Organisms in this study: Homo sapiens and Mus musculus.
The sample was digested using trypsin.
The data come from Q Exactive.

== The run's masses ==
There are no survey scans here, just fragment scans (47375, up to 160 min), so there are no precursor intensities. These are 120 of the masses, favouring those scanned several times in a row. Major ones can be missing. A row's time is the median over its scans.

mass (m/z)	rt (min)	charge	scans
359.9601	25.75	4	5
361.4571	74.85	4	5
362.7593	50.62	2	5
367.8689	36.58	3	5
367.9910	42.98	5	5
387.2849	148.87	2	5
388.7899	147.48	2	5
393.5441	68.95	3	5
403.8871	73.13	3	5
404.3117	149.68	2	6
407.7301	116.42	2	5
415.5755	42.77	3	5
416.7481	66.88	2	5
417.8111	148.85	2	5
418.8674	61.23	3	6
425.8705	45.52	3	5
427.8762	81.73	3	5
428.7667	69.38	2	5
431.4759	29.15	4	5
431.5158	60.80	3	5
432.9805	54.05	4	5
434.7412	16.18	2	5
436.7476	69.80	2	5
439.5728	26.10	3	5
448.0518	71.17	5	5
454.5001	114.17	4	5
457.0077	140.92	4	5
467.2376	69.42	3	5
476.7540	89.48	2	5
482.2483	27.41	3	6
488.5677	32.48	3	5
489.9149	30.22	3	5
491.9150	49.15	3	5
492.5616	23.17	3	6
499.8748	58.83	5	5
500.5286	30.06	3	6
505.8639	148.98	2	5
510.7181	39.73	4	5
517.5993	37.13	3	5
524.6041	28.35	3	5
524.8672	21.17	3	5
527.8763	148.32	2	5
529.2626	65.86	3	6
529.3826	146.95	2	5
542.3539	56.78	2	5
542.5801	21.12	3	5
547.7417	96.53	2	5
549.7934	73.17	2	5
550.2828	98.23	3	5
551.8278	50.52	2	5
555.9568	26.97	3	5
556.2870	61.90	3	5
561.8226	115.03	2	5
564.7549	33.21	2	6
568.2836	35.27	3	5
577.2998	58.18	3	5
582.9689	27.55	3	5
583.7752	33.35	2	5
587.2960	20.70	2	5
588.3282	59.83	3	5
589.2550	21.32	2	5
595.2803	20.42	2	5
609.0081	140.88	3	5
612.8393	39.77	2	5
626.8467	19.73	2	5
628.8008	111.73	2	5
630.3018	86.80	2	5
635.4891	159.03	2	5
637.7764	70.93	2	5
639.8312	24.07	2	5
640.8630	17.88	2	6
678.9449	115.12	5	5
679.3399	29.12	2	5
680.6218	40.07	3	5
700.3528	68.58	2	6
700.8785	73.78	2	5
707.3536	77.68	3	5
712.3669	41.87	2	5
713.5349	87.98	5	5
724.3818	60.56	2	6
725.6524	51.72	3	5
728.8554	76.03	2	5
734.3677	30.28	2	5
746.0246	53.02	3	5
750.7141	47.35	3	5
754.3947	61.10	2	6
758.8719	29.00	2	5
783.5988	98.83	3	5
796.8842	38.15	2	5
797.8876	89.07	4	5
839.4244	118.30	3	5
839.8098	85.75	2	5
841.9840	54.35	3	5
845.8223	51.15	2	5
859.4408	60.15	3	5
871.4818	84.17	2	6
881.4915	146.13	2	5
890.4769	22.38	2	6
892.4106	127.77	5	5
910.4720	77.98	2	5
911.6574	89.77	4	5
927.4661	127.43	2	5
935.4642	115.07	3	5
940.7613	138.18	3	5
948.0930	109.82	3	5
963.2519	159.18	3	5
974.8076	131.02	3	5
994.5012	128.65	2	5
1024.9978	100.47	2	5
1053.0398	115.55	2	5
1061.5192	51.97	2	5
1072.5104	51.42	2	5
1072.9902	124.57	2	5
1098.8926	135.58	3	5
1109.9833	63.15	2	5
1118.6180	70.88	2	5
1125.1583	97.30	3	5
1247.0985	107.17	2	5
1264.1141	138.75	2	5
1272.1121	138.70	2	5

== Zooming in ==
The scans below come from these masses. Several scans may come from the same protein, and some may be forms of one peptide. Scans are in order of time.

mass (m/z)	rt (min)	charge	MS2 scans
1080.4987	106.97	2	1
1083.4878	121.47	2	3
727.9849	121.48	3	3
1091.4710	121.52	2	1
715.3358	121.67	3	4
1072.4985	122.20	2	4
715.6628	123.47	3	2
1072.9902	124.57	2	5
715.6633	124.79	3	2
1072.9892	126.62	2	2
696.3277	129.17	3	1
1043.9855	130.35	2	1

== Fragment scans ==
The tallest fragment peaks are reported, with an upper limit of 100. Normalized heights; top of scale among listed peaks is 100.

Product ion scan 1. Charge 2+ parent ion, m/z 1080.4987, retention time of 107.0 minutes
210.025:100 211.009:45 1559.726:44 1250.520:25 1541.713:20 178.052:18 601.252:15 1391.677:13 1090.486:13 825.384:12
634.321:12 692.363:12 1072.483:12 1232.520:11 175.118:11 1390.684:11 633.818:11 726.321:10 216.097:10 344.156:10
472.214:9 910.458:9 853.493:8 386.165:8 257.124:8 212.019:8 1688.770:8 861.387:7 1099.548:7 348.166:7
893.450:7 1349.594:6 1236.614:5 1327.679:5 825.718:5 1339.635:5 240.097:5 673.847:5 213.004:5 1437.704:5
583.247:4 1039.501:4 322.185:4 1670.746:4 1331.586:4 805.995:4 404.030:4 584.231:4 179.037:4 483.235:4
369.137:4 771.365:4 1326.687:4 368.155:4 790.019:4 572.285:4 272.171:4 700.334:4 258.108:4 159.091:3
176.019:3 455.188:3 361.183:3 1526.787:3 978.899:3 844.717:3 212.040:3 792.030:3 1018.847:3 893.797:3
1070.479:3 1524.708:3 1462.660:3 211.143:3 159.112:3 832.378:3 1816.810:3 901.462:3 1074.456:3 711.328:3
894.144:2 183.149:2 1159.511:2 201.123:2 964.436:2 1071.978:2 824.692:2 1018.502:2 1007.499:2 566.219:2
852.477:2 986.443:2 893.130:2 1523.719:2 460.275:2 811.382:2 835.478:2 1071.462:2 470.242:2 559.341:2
Sequence: SQQQEPLVC(+57.02)P(+15.99)NYQSYFR (70%)
Fragment matches: y12 = 1559.726; y9 = 1250.520; y12-H2O = 1541.713; b5 = 601.252; y8 = 1090.486; y8-H2O = 1072.483; y9-H2O = 1232.520; y1 = 175.118; b2 = 216.097; b3 = 344.156; b4 = 472.214; b8 = 910.458; internal QQE = 386.165; y13 = 1688.770; b8-NH3 = 893.450; y10 = 1349.594; b5-H2O = 583.247; y2 = 322.185; y13-H2O = 1670.746; y10-H2O = 1331.586; b5-NH3 = 584.231; y12-H2O²⁺ = 771.365; internal QQE-H2O = 368.155; y4 = 572.285; y5 = 700.334; b4-NH3 = 455.188; b9 = 1070.479; y11 = 1462.660; y14 = 1816.810; y15-NH3²⁺ = 964.436; p-NH3²⁺ = 1071.978; b7 = 811.382; internal PLVC(+57.02) = 470.242

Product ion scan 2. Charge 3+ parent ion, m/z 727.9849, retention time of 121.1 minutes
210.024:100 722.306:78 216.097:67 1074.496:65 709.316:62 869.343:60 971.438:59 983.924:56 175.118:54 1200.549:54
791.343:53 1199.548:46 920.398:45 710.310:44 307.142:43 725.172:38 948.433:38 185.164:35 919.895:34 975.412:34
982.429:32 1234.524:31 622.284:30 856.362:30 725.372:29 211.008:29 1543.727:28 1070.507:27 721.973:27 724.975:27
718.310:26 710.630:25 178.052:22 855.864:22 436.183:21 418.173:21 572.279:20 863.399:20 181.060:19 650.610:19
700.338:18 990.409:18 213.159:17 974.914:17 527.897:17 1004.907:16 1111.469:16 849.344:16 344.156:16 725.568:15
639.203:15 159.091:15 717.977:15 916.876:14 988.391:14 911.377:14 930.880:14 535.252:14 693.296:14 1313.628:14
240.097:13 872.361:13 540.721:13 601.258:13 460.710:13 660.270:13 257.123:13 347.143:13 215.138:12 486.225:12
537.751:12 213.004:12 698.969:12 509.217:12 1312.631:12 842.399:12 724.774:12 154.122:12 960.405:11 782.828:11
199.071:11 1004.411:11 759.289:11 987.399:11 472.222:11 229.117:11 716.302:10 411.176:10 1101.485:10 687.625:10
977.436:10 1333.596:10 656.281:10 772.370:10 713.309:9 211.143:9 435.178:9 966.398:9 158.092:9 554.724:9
Sequence: SQQQEPLVC(+57.02)PNYQSYFR with a potassium ion in place of a proton (+37.956 Da) (unlocalised) (90%)
Fragment matches: p-NH3³⁺ = 722.306; b2 = 216.097; y8 = 1074.496; y15²⁺ = 983.924; y1 = 175.118; y14²⁺ iso1 = 920.398; y14²⁺ = 919.895; y15-NH3²⁺ = 975.412; y9 = 1234.524; y13²⁺ iso1 = 856.362; y12 = 1543.727; p-H2O³⁺ = 721.973; y13²⁺ = 855.864; y4 = 572.279; y6 = 863.399; y5 = 700.338; y15-H2O²⁺ = 974.914; b7 = 849.344; b3 = 344.156; y14-NH3²⁺ = 911.377; y8²⁺ = 537.751; y16³⁺ = 698.969; b2-NH3 = 199.071; y7 = 977.436; y10 = 1333.596; y15³⁺ = 656.281; y12²⁺ = 772.370; y1-NH3 = 158.092

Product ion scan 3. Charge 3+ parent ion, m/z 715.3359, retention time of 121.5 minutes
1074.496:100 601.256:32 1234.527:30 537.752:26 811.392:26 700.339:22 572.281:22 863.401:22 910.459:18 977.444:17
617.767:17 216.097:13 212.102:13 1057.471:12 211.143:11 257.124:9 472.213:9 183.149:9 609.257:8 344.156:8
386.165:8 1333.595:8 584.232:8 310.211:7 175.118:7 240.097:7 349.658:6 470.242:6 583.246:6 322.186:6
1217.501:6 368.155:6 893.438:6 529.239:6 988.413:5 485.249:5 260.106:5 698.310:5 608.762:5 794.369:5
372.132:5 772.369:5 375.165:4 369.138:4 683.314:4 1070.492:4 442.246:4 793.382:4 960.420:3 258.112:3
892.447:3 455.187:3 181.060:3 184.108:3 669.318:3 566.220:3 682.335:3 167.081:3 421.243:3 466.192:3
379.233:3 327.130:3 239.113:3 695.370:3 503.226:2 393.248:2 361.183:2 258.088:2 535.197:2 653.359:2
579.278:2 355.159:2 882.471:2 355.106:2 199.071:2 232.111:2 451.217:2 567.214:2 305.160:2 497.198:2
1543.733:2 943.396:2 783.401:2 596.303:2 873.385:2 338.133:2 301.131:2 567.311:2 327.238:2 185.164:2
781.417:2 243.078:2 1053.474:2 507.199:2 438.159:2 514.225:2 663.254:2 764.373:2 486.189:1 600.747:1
Compared with scan 2, this peptide measures about 37.95 Da lighter. The peaks in common include scan 2's y6, y7, y8, y8²⁺, y9, y10, y12 and y12²⁺. Moved by the same mass: scan 2's b7 to 811.392.
Sequence: SQQQEPLVC(+57.02)PNYQSYFR (99%)
Fragment matches: y8 = 1074.496; b5 = 601.256; y9 = 1234.527; y8²⁺ = 537.752; b7 = 811.392; y5 = 700.339; y4 = 572.281; y6 = 863.401; b8 = 910.459; y7 = 977.444; y9²⁺ = 617.767; b2 = 216.097; internal PN = 212.102; y8-NH3 = 1057.471; internal PL = 211.143; internal QQ = 257.124; b4 = 472.213; internal PL-CO = 183.149; y9-NH3²⁺ = 609.257; b3 = 344.156; internal QQE = 386.165; y10 = 1333.595; b5-NH3 = 584.232; internal PLV = 310.211; y1 = 175.118; internal PLVC(+57.02) = 470.242; b5-H2O = 583.246; y2 = 322.186; y9-NH3 = 1217.501; internal QQE-H2O = 368.155; b8-NH3 = 893.438; y8-NH3²⁺ = 529.239; y3 = 485.249; internal VC(+57.02) = 260.106; b6 = 698.310; y9-H2O²⁺ = 608.762; b7-NH3 = 794.369; internal C(+57.02)PN = 372.132; y12²⁺ = 772.369; internal PNY = 375.165; y5-NH3 = 683.314; b9 = 1070.492; b7-H2O = 793.382; y7-NH3 = 960.420; b8-H2O = 892.447; b4-NH3 = 455.187; internal PN-CO = 184.108; y5-H2O = 682.335; b3-NH3 = 327.130; internal PNYQ = 503.226; internal C(+57.02)P = 258.088; internal C(+57.02)PNY = 535.197; internal QEP = 355.159; a8 = 882.471; b2-NH3 = 199.071; internal VC(+57.02)-CO = 232.111; y2-NH3 = 305.160; y12 = 1543.733; a7 = 783.401; b9-NH3 = 1053.474; internal QQQE = 514.225

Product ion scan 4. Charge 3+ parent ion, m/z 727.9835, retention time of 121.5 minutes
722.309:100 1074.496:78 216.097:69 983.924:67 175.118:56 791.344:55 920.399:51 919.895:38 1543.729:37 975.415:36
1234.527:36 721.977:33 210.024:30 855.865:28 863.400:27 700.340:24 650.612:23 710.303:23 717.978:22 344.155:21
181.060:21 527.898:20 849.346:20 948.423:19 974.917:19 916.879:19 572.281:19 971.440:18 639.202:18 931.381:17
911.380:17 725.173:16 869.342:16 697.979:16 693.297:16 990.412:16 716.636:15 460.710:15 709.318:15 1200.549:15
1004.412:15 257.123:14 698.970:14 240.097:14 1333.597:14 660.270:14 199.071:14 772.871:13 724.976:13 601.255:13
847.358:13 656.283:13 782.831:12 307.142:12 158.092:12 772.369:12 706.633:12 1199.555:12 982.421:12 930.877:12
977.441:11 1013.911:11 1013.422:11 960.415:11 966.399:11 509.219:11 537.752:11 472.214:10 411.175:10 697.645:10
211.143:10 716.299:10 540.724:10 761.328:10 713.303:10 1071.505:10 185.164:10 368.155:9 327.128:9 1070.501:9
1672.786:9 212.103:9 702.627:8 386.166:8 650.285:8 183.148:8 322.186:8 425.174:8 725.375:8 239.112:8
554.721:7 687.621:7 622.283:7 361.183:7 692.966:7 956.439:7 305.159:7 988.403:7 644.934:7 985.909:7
Against scan 3, this peptide measures about 37.94 Da heavier. The peaks in common include that scan's y6, y7, y8, y8²⁺, y9, y10, y12 and y12²⁺. Moved by the same mass: that scan's b5 to 639.202, b7 to 849.346.
Sequence: SQQQEPLVC(+57.02)PNYQSYFR with a calcium ion in place of two protons (+37.947 Da); the site is not settled (90%)
Fragment matches: p-NH3³⁺ = 722.309; y8 = 1074.496; b2 = 216.097; y15²⁺ = 983.924; y1 = 175.118; y14²⁺ iso1 = 920.399; y14²⁺ = 919.895; y12 = 1543.729; y15-NH3²⁺ = 975.415; y9 = 1234.527; p-H2O³⁺ = 721.977; y13²⁺ = 855.865; y6 = 863.400; y5 = 700.340; b3 = 344.155; b7 = 849.346; y15-H2O²⁺ = 974.917; y4 = 572.281; b5 = 639.202; b8-NH3 = 931.381; y14-NH3²⁺ = 911.380; internal QQ = 257.123; y16³⁺ = 698.970; y10 = 1333.597; b2-NH3 = 199.071; y12²⁺ iso1 = 772.871; y13-NH3²⁺ = 847.358; y15³⁺ = 656.283; y1-NH3 = 158.092; y12²⁺ = 772.369; y7 = 977.441; y7-NH3 = 960.415; y8²⁺ = 537.752; b4 = 472.214; internal PL = 211.143; b3-NH3 = 327.128; internal PN = 212.103; internal PL-CO = 183.148; y2 = 322.186; y2-NH3 = 305.159

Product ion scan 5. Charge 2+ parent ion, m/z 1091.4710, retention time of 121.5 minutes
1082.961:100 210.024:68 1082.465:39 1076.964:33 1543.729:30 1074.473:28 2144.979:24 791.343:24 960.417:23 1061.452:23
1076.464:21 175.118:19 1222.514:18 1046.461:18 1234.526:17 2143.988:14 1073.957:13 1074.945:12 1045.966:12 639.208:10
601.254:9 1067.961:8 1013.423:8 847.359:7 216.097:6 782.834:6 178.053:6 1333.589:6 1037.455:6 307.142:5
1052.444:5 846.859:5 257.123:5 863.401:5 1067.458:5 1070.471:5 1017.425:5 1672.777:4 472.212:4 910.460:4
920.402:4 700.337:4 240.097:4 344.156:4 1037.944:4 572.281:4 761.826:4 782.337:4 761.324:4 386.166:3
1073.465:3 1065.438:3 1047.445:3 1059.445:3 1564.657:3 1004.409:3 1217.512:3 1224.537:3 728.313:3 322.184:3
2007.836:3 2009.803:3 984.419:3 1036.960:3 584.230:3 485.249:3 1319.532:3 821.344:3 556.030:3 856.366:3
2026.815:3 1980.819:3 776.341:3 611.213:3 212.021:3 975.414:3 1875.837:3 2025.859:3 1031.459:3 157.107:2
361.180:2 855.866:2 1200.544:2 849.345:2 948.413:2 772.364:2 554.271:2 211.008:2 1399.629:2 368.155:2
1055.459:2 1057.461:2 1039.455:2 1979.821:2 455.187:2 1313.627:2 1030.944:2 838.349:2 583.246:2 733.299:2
The same neutral mass as scan 4, at another charge and at about the same time. Recurring here: scan 4's y4, y5, y6, y9, y10, y12, y12²⁺ and y13²⁺.
Sequence: SQQQEPLVC(+57.02)PNYQSYFR, carrying a calcium ion in place of two protons (+37.947 Da) at an undetermined site (90%)
Fragment matches: p-NH3²⁺ = 1082.961; p-H2O²⁺ = 1082.465; y12 = 1543.729; y7-NH3 = 960.417; y1 = 175.118; y9 = 1234.526; b5 = 639.208; y13-NH3²⁺ = 847.359; b2 = 216.097; y10 = 1333.589; y13-H2O²⁺ = 846.859; y6 = 863.401; b4 = 472.212; y5 = 700.337; b3 = 344.156; y4 = 572.281; y9-NH3 = 1217.512; y2 = 322.184; b16 = 2007.836; y3 = 485.249; b11 = 1319.532; a7 = 821.344; y13²⁺ iso1 = 856.366; a16 iso1 = 1980.819; y15-NH3²⁺ = 975.414; y1-H2O = 157.107; y13²⁺ = 855.866; b7 = 849.345; b8 = 948.413; y12²⁺ = 772.364; y4-H2O = 554.271; y8-NH3 = 1057.461; a16 = 1979.821; b4-NH3 = 455.187

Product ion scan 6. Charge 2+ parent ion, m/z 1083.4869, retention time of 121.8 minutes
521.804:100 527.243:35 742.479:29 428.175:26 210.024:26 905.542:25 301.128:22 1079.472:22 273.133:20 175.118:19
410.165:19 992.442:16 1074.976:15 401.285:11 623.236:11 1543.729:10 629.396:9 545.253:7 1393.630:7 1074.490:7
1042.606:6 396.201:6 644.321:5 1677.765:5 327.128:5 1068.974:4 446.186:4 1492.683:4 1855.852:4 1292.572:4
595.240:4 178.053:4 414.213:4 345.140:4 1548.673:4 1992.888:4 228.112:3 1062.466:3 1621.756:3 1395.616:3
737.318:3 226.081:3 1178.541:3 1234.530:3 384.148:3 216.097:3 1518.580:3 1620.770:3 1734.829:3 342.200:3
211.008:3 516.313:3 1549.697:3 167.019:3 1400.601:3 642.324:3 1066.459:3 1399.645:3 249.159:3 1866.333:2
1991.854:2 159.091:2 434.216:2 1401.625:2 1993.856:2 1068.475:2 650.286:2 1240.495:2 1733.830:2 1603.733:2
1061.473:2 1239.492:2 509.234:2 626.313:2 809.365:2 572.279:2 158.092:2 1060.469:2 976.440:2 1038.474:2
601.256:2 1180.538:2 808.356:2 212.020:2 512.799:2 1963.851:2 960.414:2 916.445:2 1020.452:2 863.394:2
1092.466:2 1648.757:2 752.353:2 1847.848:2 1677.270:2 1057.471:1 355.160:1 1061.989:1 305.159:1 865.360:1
Sequence: SQQQEPLVC(+57.02)PNYQSYFR with a sodium ion in place of a proton (+21.982 Da); the site is not settled (40%)
Fragment matches: y1 = 175.118; p-NH3²⁺ = 1074.976; b5 = 623.236; y12 = 1543.729; y8 = 1074.490; b3-NH3 = 327.128; a5 = 595.240; y9 = 1234.530; b2 = 216.097; b16 = 1991.854; y4 = 572.279; y1-NH3 = 158.092; a16 = 1963.851; y7-NH3 = 960.414; y6 = 863.394; b9 = 1092.466; y8-NH3 = 1057.471; y2-NH3 = 305.159

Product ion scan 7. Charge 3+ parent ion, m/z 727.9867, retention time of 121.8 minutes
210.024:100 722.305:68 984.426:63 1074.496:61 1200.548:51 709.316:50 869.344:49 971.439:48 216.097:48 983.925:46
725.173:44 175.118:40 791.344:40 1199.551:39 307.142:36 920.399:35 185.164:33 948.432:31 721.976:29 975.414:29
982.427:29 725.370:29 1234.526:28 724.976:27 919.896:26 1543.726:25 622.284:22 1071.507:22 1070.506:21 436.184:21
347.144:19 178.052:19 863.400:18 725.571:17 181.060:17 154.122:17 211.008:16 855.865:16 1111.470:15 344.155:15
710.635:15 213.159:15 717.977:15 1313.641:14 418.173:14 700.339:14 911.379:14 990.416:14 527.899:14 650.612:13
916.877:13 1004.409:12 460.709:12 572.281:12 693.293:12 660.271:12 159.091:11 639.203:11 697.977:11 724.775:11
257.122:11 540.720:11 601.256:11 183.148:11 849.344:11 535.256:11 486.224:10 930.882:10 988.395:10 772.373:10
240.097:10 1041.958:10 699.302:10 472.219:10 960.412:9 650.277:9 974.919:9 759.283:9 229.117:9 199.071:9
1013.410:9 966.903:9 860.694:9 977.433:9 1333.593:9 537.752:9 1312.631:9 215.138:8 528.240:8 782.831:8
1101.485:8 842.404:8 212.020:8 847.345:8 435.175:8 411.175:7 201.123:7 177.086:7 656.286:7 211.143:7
The same precursor as scan 2. Shared peaks include that scan's y9, y10, y12, y12²⁺, y13²⁺, y14²⁺, y15²⁺ and y15³⁺.
Sequence: SQQQEPLVC(+57.02)PNYQSYFR and a potassium ion in place of a proton (+37.956 Da), position not fixed by the fragments (90%)
Fragment matches: p-NH3³⁺ = 722.305; y15²⁺ iso1 = 984.426; y8 = 1074.496; b2 = 216.097; y15²⁺ = 983.925; y1 = 175.118; y14²⁺ iso1 = 920.399; p-H2O³⁺ = 721.976; y15-NH3²⁺ = 975.414; y9 = 1234.526; y14²⁺ = 919.896; y12 = 1543.726; y6 = 863.400; y13²⁺ = 855.865; b3 = 344.155; y5 = 700.339; y14-NH3²⁺ = 911.379; y4 = 572.281; b7 = 849.344; y12²⁺ = 772.373; y7-NH3 = 960.412; y15-H2O²⁺ = 974.919; b2-NH3 = 199.071; y10 = 1333.593; y8²⁺ = 537.752; y15³⁺ = 656.286

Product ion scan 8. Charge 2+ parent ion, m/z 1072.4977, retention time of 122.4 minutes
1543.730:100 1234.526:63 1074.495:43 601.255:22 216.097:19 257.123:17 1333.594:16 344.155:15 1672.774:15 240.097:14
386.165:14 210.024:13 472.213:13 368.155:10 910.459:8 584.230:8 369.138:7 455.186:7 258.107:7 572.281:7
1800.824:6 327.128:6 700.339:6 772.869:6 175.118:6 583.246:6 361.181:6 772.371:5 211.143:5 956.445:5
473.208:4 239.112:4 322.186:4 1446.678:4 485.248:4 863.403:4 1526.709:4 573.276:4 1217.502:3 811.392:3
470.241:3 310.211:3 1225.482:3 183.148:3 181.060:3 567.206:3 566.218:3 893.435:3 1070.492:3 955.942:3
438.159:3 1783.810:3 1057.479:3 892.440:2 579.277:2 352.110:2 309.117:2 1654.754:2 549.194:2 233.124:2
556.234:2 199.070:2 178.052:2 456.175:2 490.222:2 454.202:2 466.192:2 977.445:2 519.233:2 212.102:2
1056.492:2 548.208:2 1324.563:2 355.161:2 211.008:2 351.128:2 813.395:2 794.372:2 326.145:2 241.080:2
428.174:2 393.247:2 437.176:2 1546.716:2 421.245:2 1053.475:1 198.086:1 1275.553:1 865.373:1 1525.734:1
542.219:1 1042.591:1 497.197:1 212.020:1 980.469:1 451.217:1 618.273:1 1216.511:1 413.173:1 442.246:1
Same neutral mass as scan 3, in a different charge state. Shared peaks include scan 3's y5, y6, y7, y8, y9, y10, y12 and y12²⁺.
Sequence: SQQQEPLVC(+57.02)PNYQSYFR (99%)
Fragment matches: y12 = 1543.730; y9 = 1234.526; y8 = 1074.495; b5 = 601.255; b2 = 216.097; internal QQ = 257.123; y10 = 1333.594; b3 = 344.155; y13 = 1672.774; internal QE-H2O = 240.097; internal QQE = 386.165; b4 = 472.213; internal QQE-H2O = 368.155; b8 = 910.459; b5-NH3 = 584.230; b4-NH3 = 455.186; internal QE = 258.107; y4 = 572.281; y14 = 1800.824; b3-NH3 = 327.128; y5 = 700.339; y12²⁺ iso1 = 772.869; y1 = 175.118; b5-H2O = 583.246; y12²⁺ = 772.371; internal PL = 211.143; y15-H2O²⁺ iso1 = 956.445; y2 = 322.186; y11 = 1446.678; y3 = 485.248; y6 = 863.403; y12-NH3 = 1526.709; y9-NH3 = 1217.502; b7 = 811.392; internal PLVC(+57.02) = 470.241; internal PLV = 310.211; internal PL-CO = 183.148; b8-NH3 = 893.435; b9 = 1070.492; y15-H2O²⁺ = 955.942; y14-NH3 = 1783.810; y8-NH3 = 1057.479; y13-H2O = 1654.754; b2-NH3 = 199.070; b4-H2O = 454.202; y7 = 977.445; internal PN = 212.102; y8-H2O = 1056.492; internal QEP = 355.161; b7-NH3 = 794.372; b3-H2O = 326.145; b2-H2O = 198.086; internal YQSY = 542.219; y9-H2O = 1216.511

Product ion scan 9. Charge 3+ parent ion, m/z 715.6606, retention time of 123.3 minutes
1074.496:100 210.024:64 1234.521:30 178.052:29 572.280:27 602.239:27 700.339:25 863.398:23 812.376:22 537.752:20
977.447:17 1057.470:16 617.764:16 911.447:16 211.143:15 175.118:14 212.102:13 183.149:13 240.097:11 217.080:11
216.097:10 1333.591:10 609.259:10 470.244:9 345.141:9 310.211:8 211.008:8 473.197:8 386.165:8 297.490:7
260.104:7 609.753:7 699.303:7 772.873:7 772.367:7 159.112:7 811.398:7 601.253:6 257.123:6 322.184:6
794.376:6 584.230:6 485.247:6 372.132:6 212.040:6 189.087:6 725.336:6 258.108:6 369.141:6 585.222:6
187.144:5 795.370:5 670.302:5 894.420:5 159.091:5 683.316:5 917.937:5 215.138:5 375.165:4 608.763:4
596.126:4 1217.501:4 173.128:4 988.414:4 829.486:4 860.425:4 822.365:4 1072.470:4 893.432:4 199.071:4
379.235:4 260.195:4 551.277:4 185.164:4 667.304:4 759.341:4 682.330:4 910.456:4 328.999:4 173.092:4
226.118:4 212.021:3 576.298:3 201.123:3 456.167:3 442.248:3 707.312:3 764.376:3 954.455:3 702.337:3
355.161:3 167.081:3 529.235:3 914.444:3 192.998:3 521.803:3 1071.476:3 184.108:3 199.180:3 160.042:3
Compared with scan 3, the neutral mass is about 0.97 Da heavier. Shared peaks include that scan's y6, y7, y8, y8²⁺, y9, y9²⁺, y10 and y12²⁺. Shifted by that mass: scan 3's b4 to 473.197, b5 to 602.239, b7 to 812.376, b8 to 911.447, b9 to 1071.476.
Sequence: SQ(+0.98)QQEPLVC(+57.02)PNYQSYFR (55%); alternatively SQQ(+0.98)QEPLVC(+57.02)PNYQSYFR (40%)
Fragment matches (first sequence): y8 = 1074.496; y9 = 1234.521; y4 = 572.280; b5 = 602.239; y5 = 700.339; y6 = 863.398; b7 = 812.376; y8²⁺ = 537.752; y7 = 977.447; y8-NH3 = 1057.470; y9²⁺ = 617.764; b8 = 911.447; internal PL = 211.143; y1 = 175.118; internal PN = 212.102; internal PL-CO = 183.149; b2 = 217.080; internal QS = 216.097; y10 = 1333.591; y9-NH3²⁺ = 609.259; internal PLVC(+57.02) = 470.244; b3 = 345.141; internal PLV = 310.211; b4 = 473.197; internal Q(+0.98)QQ = 386.165; internal VC(+57.02) = 260.104; b6 = 699.303; y12²⁺ iso1 = 772.873; y12²⁺ = 772.367; internal QQ = 257.123; y2 = 322.184; b7-H2O = 794.376; b5-H2O = 584.230; y3 = 485.247; internal C(+57.02)PN = 372.132; a2 = 189.087; internal Q(+0.98)Q = 258.108; b5-NH3 = 585.222; b8-NH3 = 894.420; y5-NH3 = 683.316; internal PNY = 375.165; y9-H2O²⁺ = 608.763; y9-NH3 = 1217.501; b9 iso1 = 1072.470; b8-H2O = 893.432; b2-H2O = 199.071; y10²⁺ = 667.304; y5-H2O = 682.330; b4-NH3 = 456.167; internal QEP = 355.161; y8-NH3²⁺ = 529.235; b9 = 1071.476; internal PN-CO = 184.108

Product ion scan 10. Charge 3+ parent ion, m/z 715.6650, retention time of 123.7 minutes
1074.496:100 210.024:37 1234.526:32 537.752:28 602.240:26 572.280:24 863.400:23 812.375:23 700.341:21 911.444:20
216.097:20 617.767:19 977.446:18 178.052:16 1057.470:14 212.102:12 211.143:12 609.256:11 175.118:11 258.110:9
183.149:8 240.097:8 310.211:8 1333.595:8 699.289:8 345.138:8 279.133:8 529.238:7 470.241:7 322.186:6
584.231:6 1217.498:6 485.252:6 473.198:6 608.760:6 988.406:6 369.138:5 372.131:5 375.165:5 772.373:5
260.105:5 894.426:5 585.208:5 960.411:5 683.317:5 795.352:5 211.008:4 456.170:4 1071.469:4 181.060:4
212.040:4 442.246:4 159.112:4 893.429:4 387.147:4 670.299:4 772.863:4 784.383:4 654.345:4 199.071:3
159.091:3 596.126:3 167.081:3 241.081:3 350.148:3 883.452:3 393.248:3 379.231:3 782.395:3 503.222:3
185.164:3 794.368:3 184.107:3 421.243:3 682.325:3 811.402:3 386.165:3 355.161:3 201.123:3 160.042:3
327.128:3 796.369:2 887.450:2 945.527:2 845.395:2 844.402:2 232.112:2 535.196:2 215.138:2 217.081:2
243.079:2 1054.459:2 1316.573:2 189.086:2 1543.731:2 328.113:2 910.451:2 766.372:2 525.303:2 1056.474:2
Compared with scan 3, this peptide measures about 0.99 Da heavier. Recurring here: that scan's y7, y8, y8²⁺, y9, y9²⁺, y10, y12 and y12²⁺. Moved by the same mass: that scan's b3 to 345.138, b4 to 473.198, b5 to 602.240, b6 to 699.289, b7 to 812.375.
Sequence: SQQ(+0.98)QEPLVC(+57.02)PNYQSYFR (70%); alternatively SQ(+0.98)QQEPLVC(+57.02)PNYQSYFR (25%)
Fragment matches (first sequence): y8 = 1074.496; y9 = 1234.526; y8²⁺ = 537.752; b5 = 602.240; y4 = 572.280; y6 = 863.400; b7 = 812.375; y5 = 700.341; b8 = 911.444; b2 = 216.097; y9²⁺ = 617.767; y7 = 977.446; y8-NH3 = 1057.470; internal PN = 212.102; internal PL = 211.143; y9-NH3²⁺ = 609.256; y1 = 175.118; internal QQ(+0.98) = 258.110; internal PL-CO = 183.149; internal PLV = 310.211; y10 = 1333.595; b6 = 699.289; b3 = 345.138; y8-NH3²⁺ = 529.238; internal PLVC(+57.02) = 470.241; y2 = 322.186; b5-H2O = 584.231; y9-NH3 = 1217.498; y3 = 485.252; b4 = 473.198; y9-H2O²⁺ = 608.760; internal Q(+0.98)QE-H2O = 369.138; internal C(+57.02)PN = 372.131; internal PNY = 375.165; y12²⁺ = 772.373; internal VC(+57.02) = 260.105; b5-NH3 = 585.208; y7-NH3 = 960.411; y5-NH3 = 683.317; b7-NH3 = 795.352; b4-NH3 = 456.170; b9 = 1071.469; b8-H2O = 893.429; internal Q(+0.98)QE = 387.147; a7 = 784.383; b2-NH3 = 199.071; a8 = 883.452; internal PNYQ = 503.222; b7-H2O = 794.368; internal PN-CO = 184.107; y5-H2O = 682.325; internal QQ(+0.98)Q = 386.165; internal QEP = 355.161; b3-H2O = 327.128; y6-H2O = 845.395; internal VC(+57.02)-CO = 232.112; internal C(+57.02)PNY = 535.196; y10-NH3 = 1316.573; y12 = 1543.731; b3-NH3 = 328.113

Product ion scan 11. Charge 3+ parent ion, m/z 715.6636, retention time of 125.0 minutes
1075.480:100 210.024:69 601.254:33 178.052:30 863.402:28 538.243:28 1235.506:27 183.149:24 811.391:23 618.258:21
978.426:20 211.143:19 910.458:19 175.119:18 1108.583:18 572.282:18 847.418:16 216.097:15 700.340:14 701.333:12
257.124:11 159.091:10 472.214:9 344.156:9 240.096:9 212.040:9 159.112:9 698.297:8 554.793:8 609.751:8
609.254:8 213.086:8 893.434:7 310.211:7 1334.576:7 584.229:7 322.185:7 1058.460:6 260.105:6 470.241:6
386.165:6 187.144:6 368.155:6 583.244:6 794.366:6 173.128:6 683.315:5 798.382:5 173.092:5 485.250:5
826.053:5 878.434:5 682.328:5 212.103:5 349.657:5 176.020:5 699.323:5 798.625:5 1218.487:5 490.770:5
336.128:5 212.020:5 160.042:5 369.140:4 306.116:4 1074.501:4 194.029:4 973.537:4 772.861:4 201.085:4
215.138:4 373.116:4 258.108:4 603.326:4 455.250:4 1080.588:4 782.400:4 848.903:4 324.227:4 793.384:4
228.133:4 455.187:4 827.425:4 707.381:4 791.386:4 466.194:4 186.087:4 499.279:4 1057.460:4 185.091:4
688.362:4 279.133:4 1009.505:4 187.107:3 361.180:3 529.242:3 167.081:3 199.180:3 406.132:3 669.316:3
Relative to scan 3, the neutral mass is about 0.98 Da heavier. The peaks in common include scan 3's b7, b8, y1, y2, y3, y4, y5 and y6. Moved by the same mass, divided by the ion's charge: scan 3's y7 to 978.426, y8 to 1075.480, y8²⁺ to 538.243, y9 to 1235.506, y9²⁺ to 618.258.
Sequence: SQQQEPLVC(+57.02)PN(+0.98)YQSYFR (99%)
Fragment matches: y8 = 1075.480; b5 = 601.254; y6 = 863.402; y8²⁺ = 538.243; y9 = 1235.506; internal PL-CO = 183.149; b7 = 811.391; y9²⁺ = 618.258; y7 = 978.426; internal PL = 211.143; b8 = 910.458; y1 = 175.119; y4 = 572.282; b2 = 216.097; y5 = 700.340; internal QQ = 257.124; b4 = 472.214; b3 = 344.156; internal QE-H2O = 240.096; y9-NH3²⁺ = 609.751; y9-H2O²⁺ = 609.254; internal PN(+0.98) = 213.086; b8-NH3 = 893.434; internal PLV = 310.211; y10 = 1334.576; b5-NH3 = 584.229; y2 = 322.185; y8-NH3 = 1058.460; internal VC(+57.02) = 260.105; internal PLVC(+57.02) = 470.241; internal QQE = 386.165; internal QQE-H2O = 368.155; b5-H2O = 583.244; b7-NH3 = 794.366; y5-NH3 = 683.315; y3 = 485.250; y5-H2O = 682.328; y9-NH3 = 1218.487; y12²⁺ = 772.861; internal C(+57.02)PN(+0.98) = 373.116; internal QE = 258.108; b7-H2O = 793.384; b4-NH3 = 455.187; y8-H2O = 1057.460; internal PN(+0.98)-CO = 185.091; y8-H2O²⁺ = 529.242

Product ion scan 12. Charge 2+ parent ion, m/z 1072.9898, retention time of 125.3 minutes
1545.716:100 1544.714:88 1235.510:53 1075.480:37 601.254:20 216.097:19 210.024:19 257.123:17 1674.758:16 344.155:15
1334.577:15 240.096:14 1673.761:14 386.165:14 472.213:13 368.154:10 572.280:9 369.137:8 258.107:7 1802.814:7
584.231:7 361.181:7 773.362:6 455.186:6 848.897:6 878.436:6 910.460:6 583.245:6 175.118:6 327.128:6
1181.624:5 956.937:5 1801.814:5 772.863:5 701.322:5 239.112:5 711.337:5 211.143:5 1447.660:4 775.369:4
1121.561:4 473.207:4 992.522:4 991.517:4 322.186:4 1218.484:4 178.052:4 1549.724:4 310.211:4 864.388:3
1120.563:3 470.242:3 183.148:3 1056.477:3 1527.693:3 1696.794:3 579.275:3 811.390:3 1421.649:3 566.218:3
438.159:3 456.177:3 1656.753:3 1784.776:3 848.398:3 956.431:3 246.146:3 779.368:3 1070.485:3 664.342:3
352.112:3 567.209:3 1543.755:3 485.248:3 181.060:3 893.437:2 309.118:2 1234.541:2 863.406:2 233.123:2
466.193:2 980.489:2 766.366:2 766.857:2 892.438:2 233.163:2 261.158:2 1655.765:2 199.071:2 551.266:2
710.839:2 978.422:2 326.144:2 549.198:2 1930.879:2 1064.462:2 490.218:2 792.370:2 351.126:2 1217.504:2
The same neutral mass as scan 11, at another charge and at about the same time. A modification may sit on another residue here, which would move the fragments between the two sites. The peaks in common include scan 11's y2, y3, y4, y7, y8, y9, y10 and y12²⁺.
Sequence: SQQQEPLVC(+57.02)PNYQ(+0.98)SYFR (95%)
Fragment matches: y12 iso1 = 1545.716; y12 = 1544.714; y9 = 1235.510; y8 = 1075.480; b5 = 601.254; b2 = 216.097; internal QQ = 257.123; y13 iso1 = 1674.758; b3 = 344.155; y10 = 1334.577; internal QE-H2O = 240.096; y13 = 1673.761; internal QQE = 386.165; b4 = 472.213; internal QQE-H2O = 368.154; y4 = 572.280; internal QE = 258.107; y14 iso1 = 1802.814; b5-NH3 = 584.231; y12²⁺ iso1 = 773.362; b4-NH3 = 455.186; b8 = 910.460; b5-H2O = 583.245; y1 = 175.118; b3-NH3 = 327.128; y15-H2O²⁺ iso1 = 956.937; y14 = 1801.814; y12²⁺ = 772.863; y5 = 701.322; internal PL = 211.143; y11 = 1447.660; y2 = 322.186; y9-NH3 = 1218.484; internal PLV = 310.211; y6 = 864.388; internal PLVC(+57.02) = 470.242; internal PL-CO = 183.148; y12-NH3 = 1527.693; b7 = 811.390; y14-NH3 = 1784.776; y15-H2O²⁺ = 956.431; b9 = 1070.485; y3 = 485.248; b8-NH3 = 893.437; b2-NH3 = 199.071; y7 = 978.422; b3-H2O = 326.144; p-NH3²⁺ = 1064.462; y9-H2O = 1217.504

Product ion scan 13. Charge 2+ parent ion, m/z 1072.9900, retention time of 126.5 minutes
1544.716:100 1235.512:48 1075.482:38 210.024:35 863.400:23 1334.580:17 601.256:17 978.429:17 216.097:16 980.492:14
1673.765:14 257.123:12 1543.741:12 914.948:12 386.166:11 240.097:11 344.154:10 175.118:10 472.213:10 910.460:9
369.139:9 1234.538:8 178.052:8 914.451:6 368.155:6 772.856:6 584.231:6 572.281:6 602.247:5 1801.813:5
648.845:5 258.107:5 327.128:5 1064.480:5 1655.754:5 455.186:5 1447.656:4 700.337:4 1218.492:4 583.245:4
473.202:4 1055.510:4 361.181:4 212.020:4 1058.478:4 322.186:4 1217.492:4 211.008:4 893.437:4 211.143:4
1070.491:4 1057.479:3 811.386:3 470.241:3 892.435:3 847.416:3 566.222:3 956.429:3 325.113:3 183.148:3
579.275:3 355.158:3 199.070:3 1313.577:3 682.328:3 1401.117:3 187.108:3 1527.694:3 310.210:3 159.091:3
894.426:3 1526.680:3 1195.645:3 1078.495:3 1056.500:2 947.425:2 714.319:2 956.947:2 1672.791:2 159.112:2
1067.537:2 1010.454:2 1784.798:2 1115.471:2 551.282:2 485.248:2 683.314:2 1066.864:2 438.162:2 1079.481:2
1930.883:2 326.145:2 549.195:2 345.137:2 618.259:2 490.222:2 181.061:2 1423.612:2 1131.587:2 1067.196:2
The same precursor as scan 12. A modification may sit on another residue here, which would move the fragments between the two sites. The peaks in common include that scan's y8, y9, y10, y11, y12, y12²⁺, y13 and y14.
Sequence: SQQQEPLVC(+57.02)PN(+0.98)YQSYFR (99%)
Fragment matches: y12 = 1544.716; y9 = 1235.512; y8 = 1075.482; y6 = 863.400; y10 = 1334.580; b5 = 601.256; y7 = 978.429; b2 = 216.097; y13 = 1673.765; internal QQ = 257.123; internal QQE = 386.166; internal QE-H2O = 240.097; b3 = 344.154; y1 = 175.118; b4 = 472.213; b8 = 910.460; internal QQE-H2O = 368.155; y12²⁺ = 772.856; b5-NH3 = 584.231; y4 = 572.281; y14 = 1801.813; internal QE = 258.107; b3-NH3 = 327.128; p-NH3²⁺ = 1064.480; y13-H2O = 1655.754; b4-NH3 = 455.186; y11 = 1447.656; y5 = 700.337; y9-NH3 = 1218.492; b5-H2O = 583.245; y8-H2O iso1 = 1058.478; y2 = 322.186; y9-H2O = 1217.492; b8-NH3 = 893.437; internal PL = 211.143; b9 = 1070.491; y8-H2O = 1057.479; b7 = 811.386; internal PLVC(+57.02) = 470.241; y15-H2O²⁺ = 956.429; internal PL-CO = 183.148; internal QEP = 355.158; b2-NH3 = 199.070; y5-H2O = 682.328; y12-NH3 = 1527.694; internal PLV = 310.210; y14-NH3 = 1784.798; y3 = 485.248; y5-NH3 = 683.314; b3-H2O = 326.145; y9²⁺ = 618.259

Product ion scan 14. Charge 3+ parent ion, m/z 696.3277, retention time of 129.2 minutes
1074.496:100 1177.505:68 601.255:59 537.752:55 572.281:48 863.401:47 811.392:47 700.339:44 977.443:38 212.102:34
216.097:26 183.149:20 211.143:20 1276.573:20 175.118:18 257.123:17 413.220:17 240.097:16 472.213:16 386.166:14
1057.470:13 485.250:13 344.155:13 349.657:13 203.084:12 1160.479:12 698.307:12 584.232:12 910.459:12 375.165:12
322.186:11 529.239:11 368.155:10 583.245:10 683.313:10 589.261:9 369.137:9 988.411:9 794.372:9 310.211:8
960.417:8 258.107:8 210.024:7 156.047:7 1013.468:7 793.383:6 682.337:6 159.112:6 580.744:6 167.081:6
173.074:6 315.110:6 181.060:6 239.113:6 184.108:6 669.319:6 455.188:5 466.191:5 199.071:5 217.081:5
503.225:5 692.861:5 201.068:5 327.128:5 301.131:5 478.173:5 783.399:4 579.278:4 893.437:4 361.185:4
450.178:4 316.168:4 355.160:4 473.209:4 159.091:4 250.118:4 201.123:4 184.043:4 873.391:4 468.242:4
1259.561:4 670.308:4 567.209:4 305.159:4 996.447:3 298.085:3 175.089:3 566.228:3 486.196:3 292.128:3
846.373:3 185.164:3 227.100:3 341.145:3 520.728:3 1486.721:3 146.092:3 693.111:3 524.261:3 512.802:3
Relative to scan 8, this peptide measures about 57.02 Da lighter. The peaks in common include scan 8's y1, y2, y3, y4, y5, y6, y7 and y8. Shifted by that mass: scan 8's b9 to 1013.468, y9 to 1177.505, y10 to 1276.573, y12 to 1486.721.
Sequence: SQQQEPLVCPNYQSYFR (99%)
Fragment matches: y8 = 1074.496; y9 = 1177.505; b5 = 601.255; y8²⁺ = 537.752; y4 = 572.281; y6 = 863.401; b7 = 811.392; y5 = 700.339; y7 = 977.443; internal PN = 212.102; b2 = 216.097; internal PL-CO = 183.149; internal PL = 211.143; y10 = 1276.573; y1 = 175.118; internal QQ = 257.123; internal PLVC = 413.220; internal QE-H2O = 240.097; b4 = 472.213; internal QQE = 386.166; y8-NH3 = 1057.470; y3 = 485.250; b3 = 344.155; internal VC = 203.084; y9-NH3 = 1160.479; b6 = 698.307; b5-NH3 = 584.232; b8 = 910.459; internal PNY = 375.165; y2 = 322.186; y8-NH3²⁺ = 529.239; internal QQE-H2O = 368.155; b5-H2O = 583.245; y5-NH3 = 683.313; y9²⁺ = 589.261; b7-NH3 = 794.372; internal PLV = 310.211; y7-NH3 = 960.417; internal QE = 258.107; b9 = 1013.468; b7-H2O = 793.383; y9-NH3²⁺ = 580.744; internal CP-CO = 173.074; internal CPN = 315.110; internal PN-CO = 184.108; b4-NH3 = 455.188; b2-NH3 = 199.071; internal PNYQ = 503.225; internal CP = 201.068; b3-NH3 = 327.128; internal CPNY = 478.173; a7 = 783.399; b8-NH3 = 893.437; internal LVC = 316.168; internal QEP = 355.160; internal QEPL = 468.242; a6 = 670.308; y2-NH3 = 305.159; b9-NH3 = 996.447; internal VC-CO = 175.089; internal YQ = 292.128; y6-NH3 = 846.373; internal EP = 227.100; y12 = 1486.721

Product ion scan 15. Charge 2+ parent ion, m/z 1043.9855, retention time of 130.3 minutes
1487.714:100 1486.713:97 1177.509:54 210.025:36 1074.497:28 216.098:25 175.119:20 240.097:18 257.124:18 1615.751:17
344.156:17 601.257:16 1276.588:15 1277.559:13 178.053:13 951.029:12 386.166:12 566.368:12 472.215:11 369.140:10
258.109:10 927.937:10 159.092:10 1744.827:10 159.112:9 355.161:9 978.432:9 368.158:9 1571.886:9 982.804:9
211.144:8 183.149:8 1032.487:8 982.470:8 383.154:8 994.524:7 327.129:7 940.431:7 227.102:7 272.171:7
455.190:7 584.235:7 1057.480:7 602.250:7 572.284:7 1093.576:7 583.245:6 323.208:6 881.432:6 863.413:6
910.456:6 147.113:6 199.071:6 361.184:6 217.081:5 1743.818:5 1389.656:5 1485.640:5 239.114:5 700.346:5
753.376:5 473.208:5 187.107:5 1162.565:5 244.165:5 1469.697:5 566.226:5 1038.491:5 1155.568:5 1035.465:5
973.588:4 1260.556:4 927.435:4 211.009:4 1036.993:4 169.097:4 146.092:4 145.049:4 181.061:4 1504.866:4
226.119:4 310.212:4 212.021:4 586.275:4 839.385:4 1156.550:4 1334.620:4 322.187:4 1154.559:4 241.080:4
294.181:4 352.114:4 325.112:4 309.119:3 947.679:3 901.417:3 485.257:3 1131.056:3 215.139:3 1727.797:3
The same neutral mass as scan 14, in a different charge state. The peaks in common include scan 14's y3, y4, y5, y6, y8, y9, y10 and y12.
Sequence: SQQQEPLVCPNYQSYFR (99%)
Fragment matches: y12 iso1 = 1487.714; y12 = 1486.713; y9 = 1177.509; y8 = 1074.497; b2 = 216.098; y1 = 175.119; internal QE-H2O = 240.097; internal QQ = 257.124; y13 = 1615.751; b3 = 344.156; b5 = 601.257; y10 = 1276.588; internal QQE = 386.166; b4 = 472.215; internal QE = 258.109; y15-NH3²⁺ = 927.937; y14 iso1 = 1744.827; internal QEP = 355.161; internal QQE-H2O = 368.158; internal PL = 211.144; internal PL-CO = 183.149; b3-NH3 = 327.129; internal EP = 227.102; b4-NH3 = 455.190; b5-NH3 = 584.235; y8-NH3 = 1057.480; y4 = 572.284; b5-H2O = 583.245; y6 = 863.413; b8 = 910.456; b2-NH3 = 199.071; y14 = 1743.818; y11 = 1389.656; y5 = 700.346; y12-NH3 = 1469.697; p-NH3²⁺ = 1035.465; y15-H2O²⁺ = 927.435; internal PLV = 310.212; y2 = 322.187; y3 = 485.257

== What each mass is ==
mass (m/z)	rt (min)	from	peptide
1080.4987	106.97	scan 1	SQQQEPLVC(+57.02)P(+15.99)NYQSYFR (uncertain)
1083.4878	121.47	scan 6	SQQQEPLVC(+57.02)PNYQSYFR + a sodium ion in place of a proton (+21.982 Da) (site open) (only a guess)
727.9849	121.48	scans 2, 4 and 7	SQQQEPLVC(+57.02)PNYQSYFR plus a calcium ion in place of two protons (+37.947 Da), site not determined
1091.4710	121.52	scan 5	SQQQEPLVC(+57.02)PNYQSYFR with a calcium ion in place of two protons (+37.947 Da) (unlocalised)
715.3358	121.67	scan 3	SQQQEPLVC(+57.02)PNYQSYFR
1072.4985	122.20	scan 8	SQQQEPLVC(+57.02)PNYQSYFR
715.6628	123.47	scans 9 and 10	SQQ(+0.98)QEPLVC(+57.02)PNYQSYFR (site uncertain)
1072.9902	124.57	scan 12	SQQQEPLVC(+57.02)PNYQ(+0.98)SYFR
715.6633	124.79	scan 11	SQQQEPLVC(+57.02)PN(+0.98)YQSYFR
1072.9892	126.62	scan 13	SQQQEPLVC(+57.02)PN(+0.98)YQSYFR
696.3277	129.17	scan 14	SQQQEPLVCPNYQSYFR
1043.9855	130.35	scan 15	SQQQEPLVCPNYQSYFR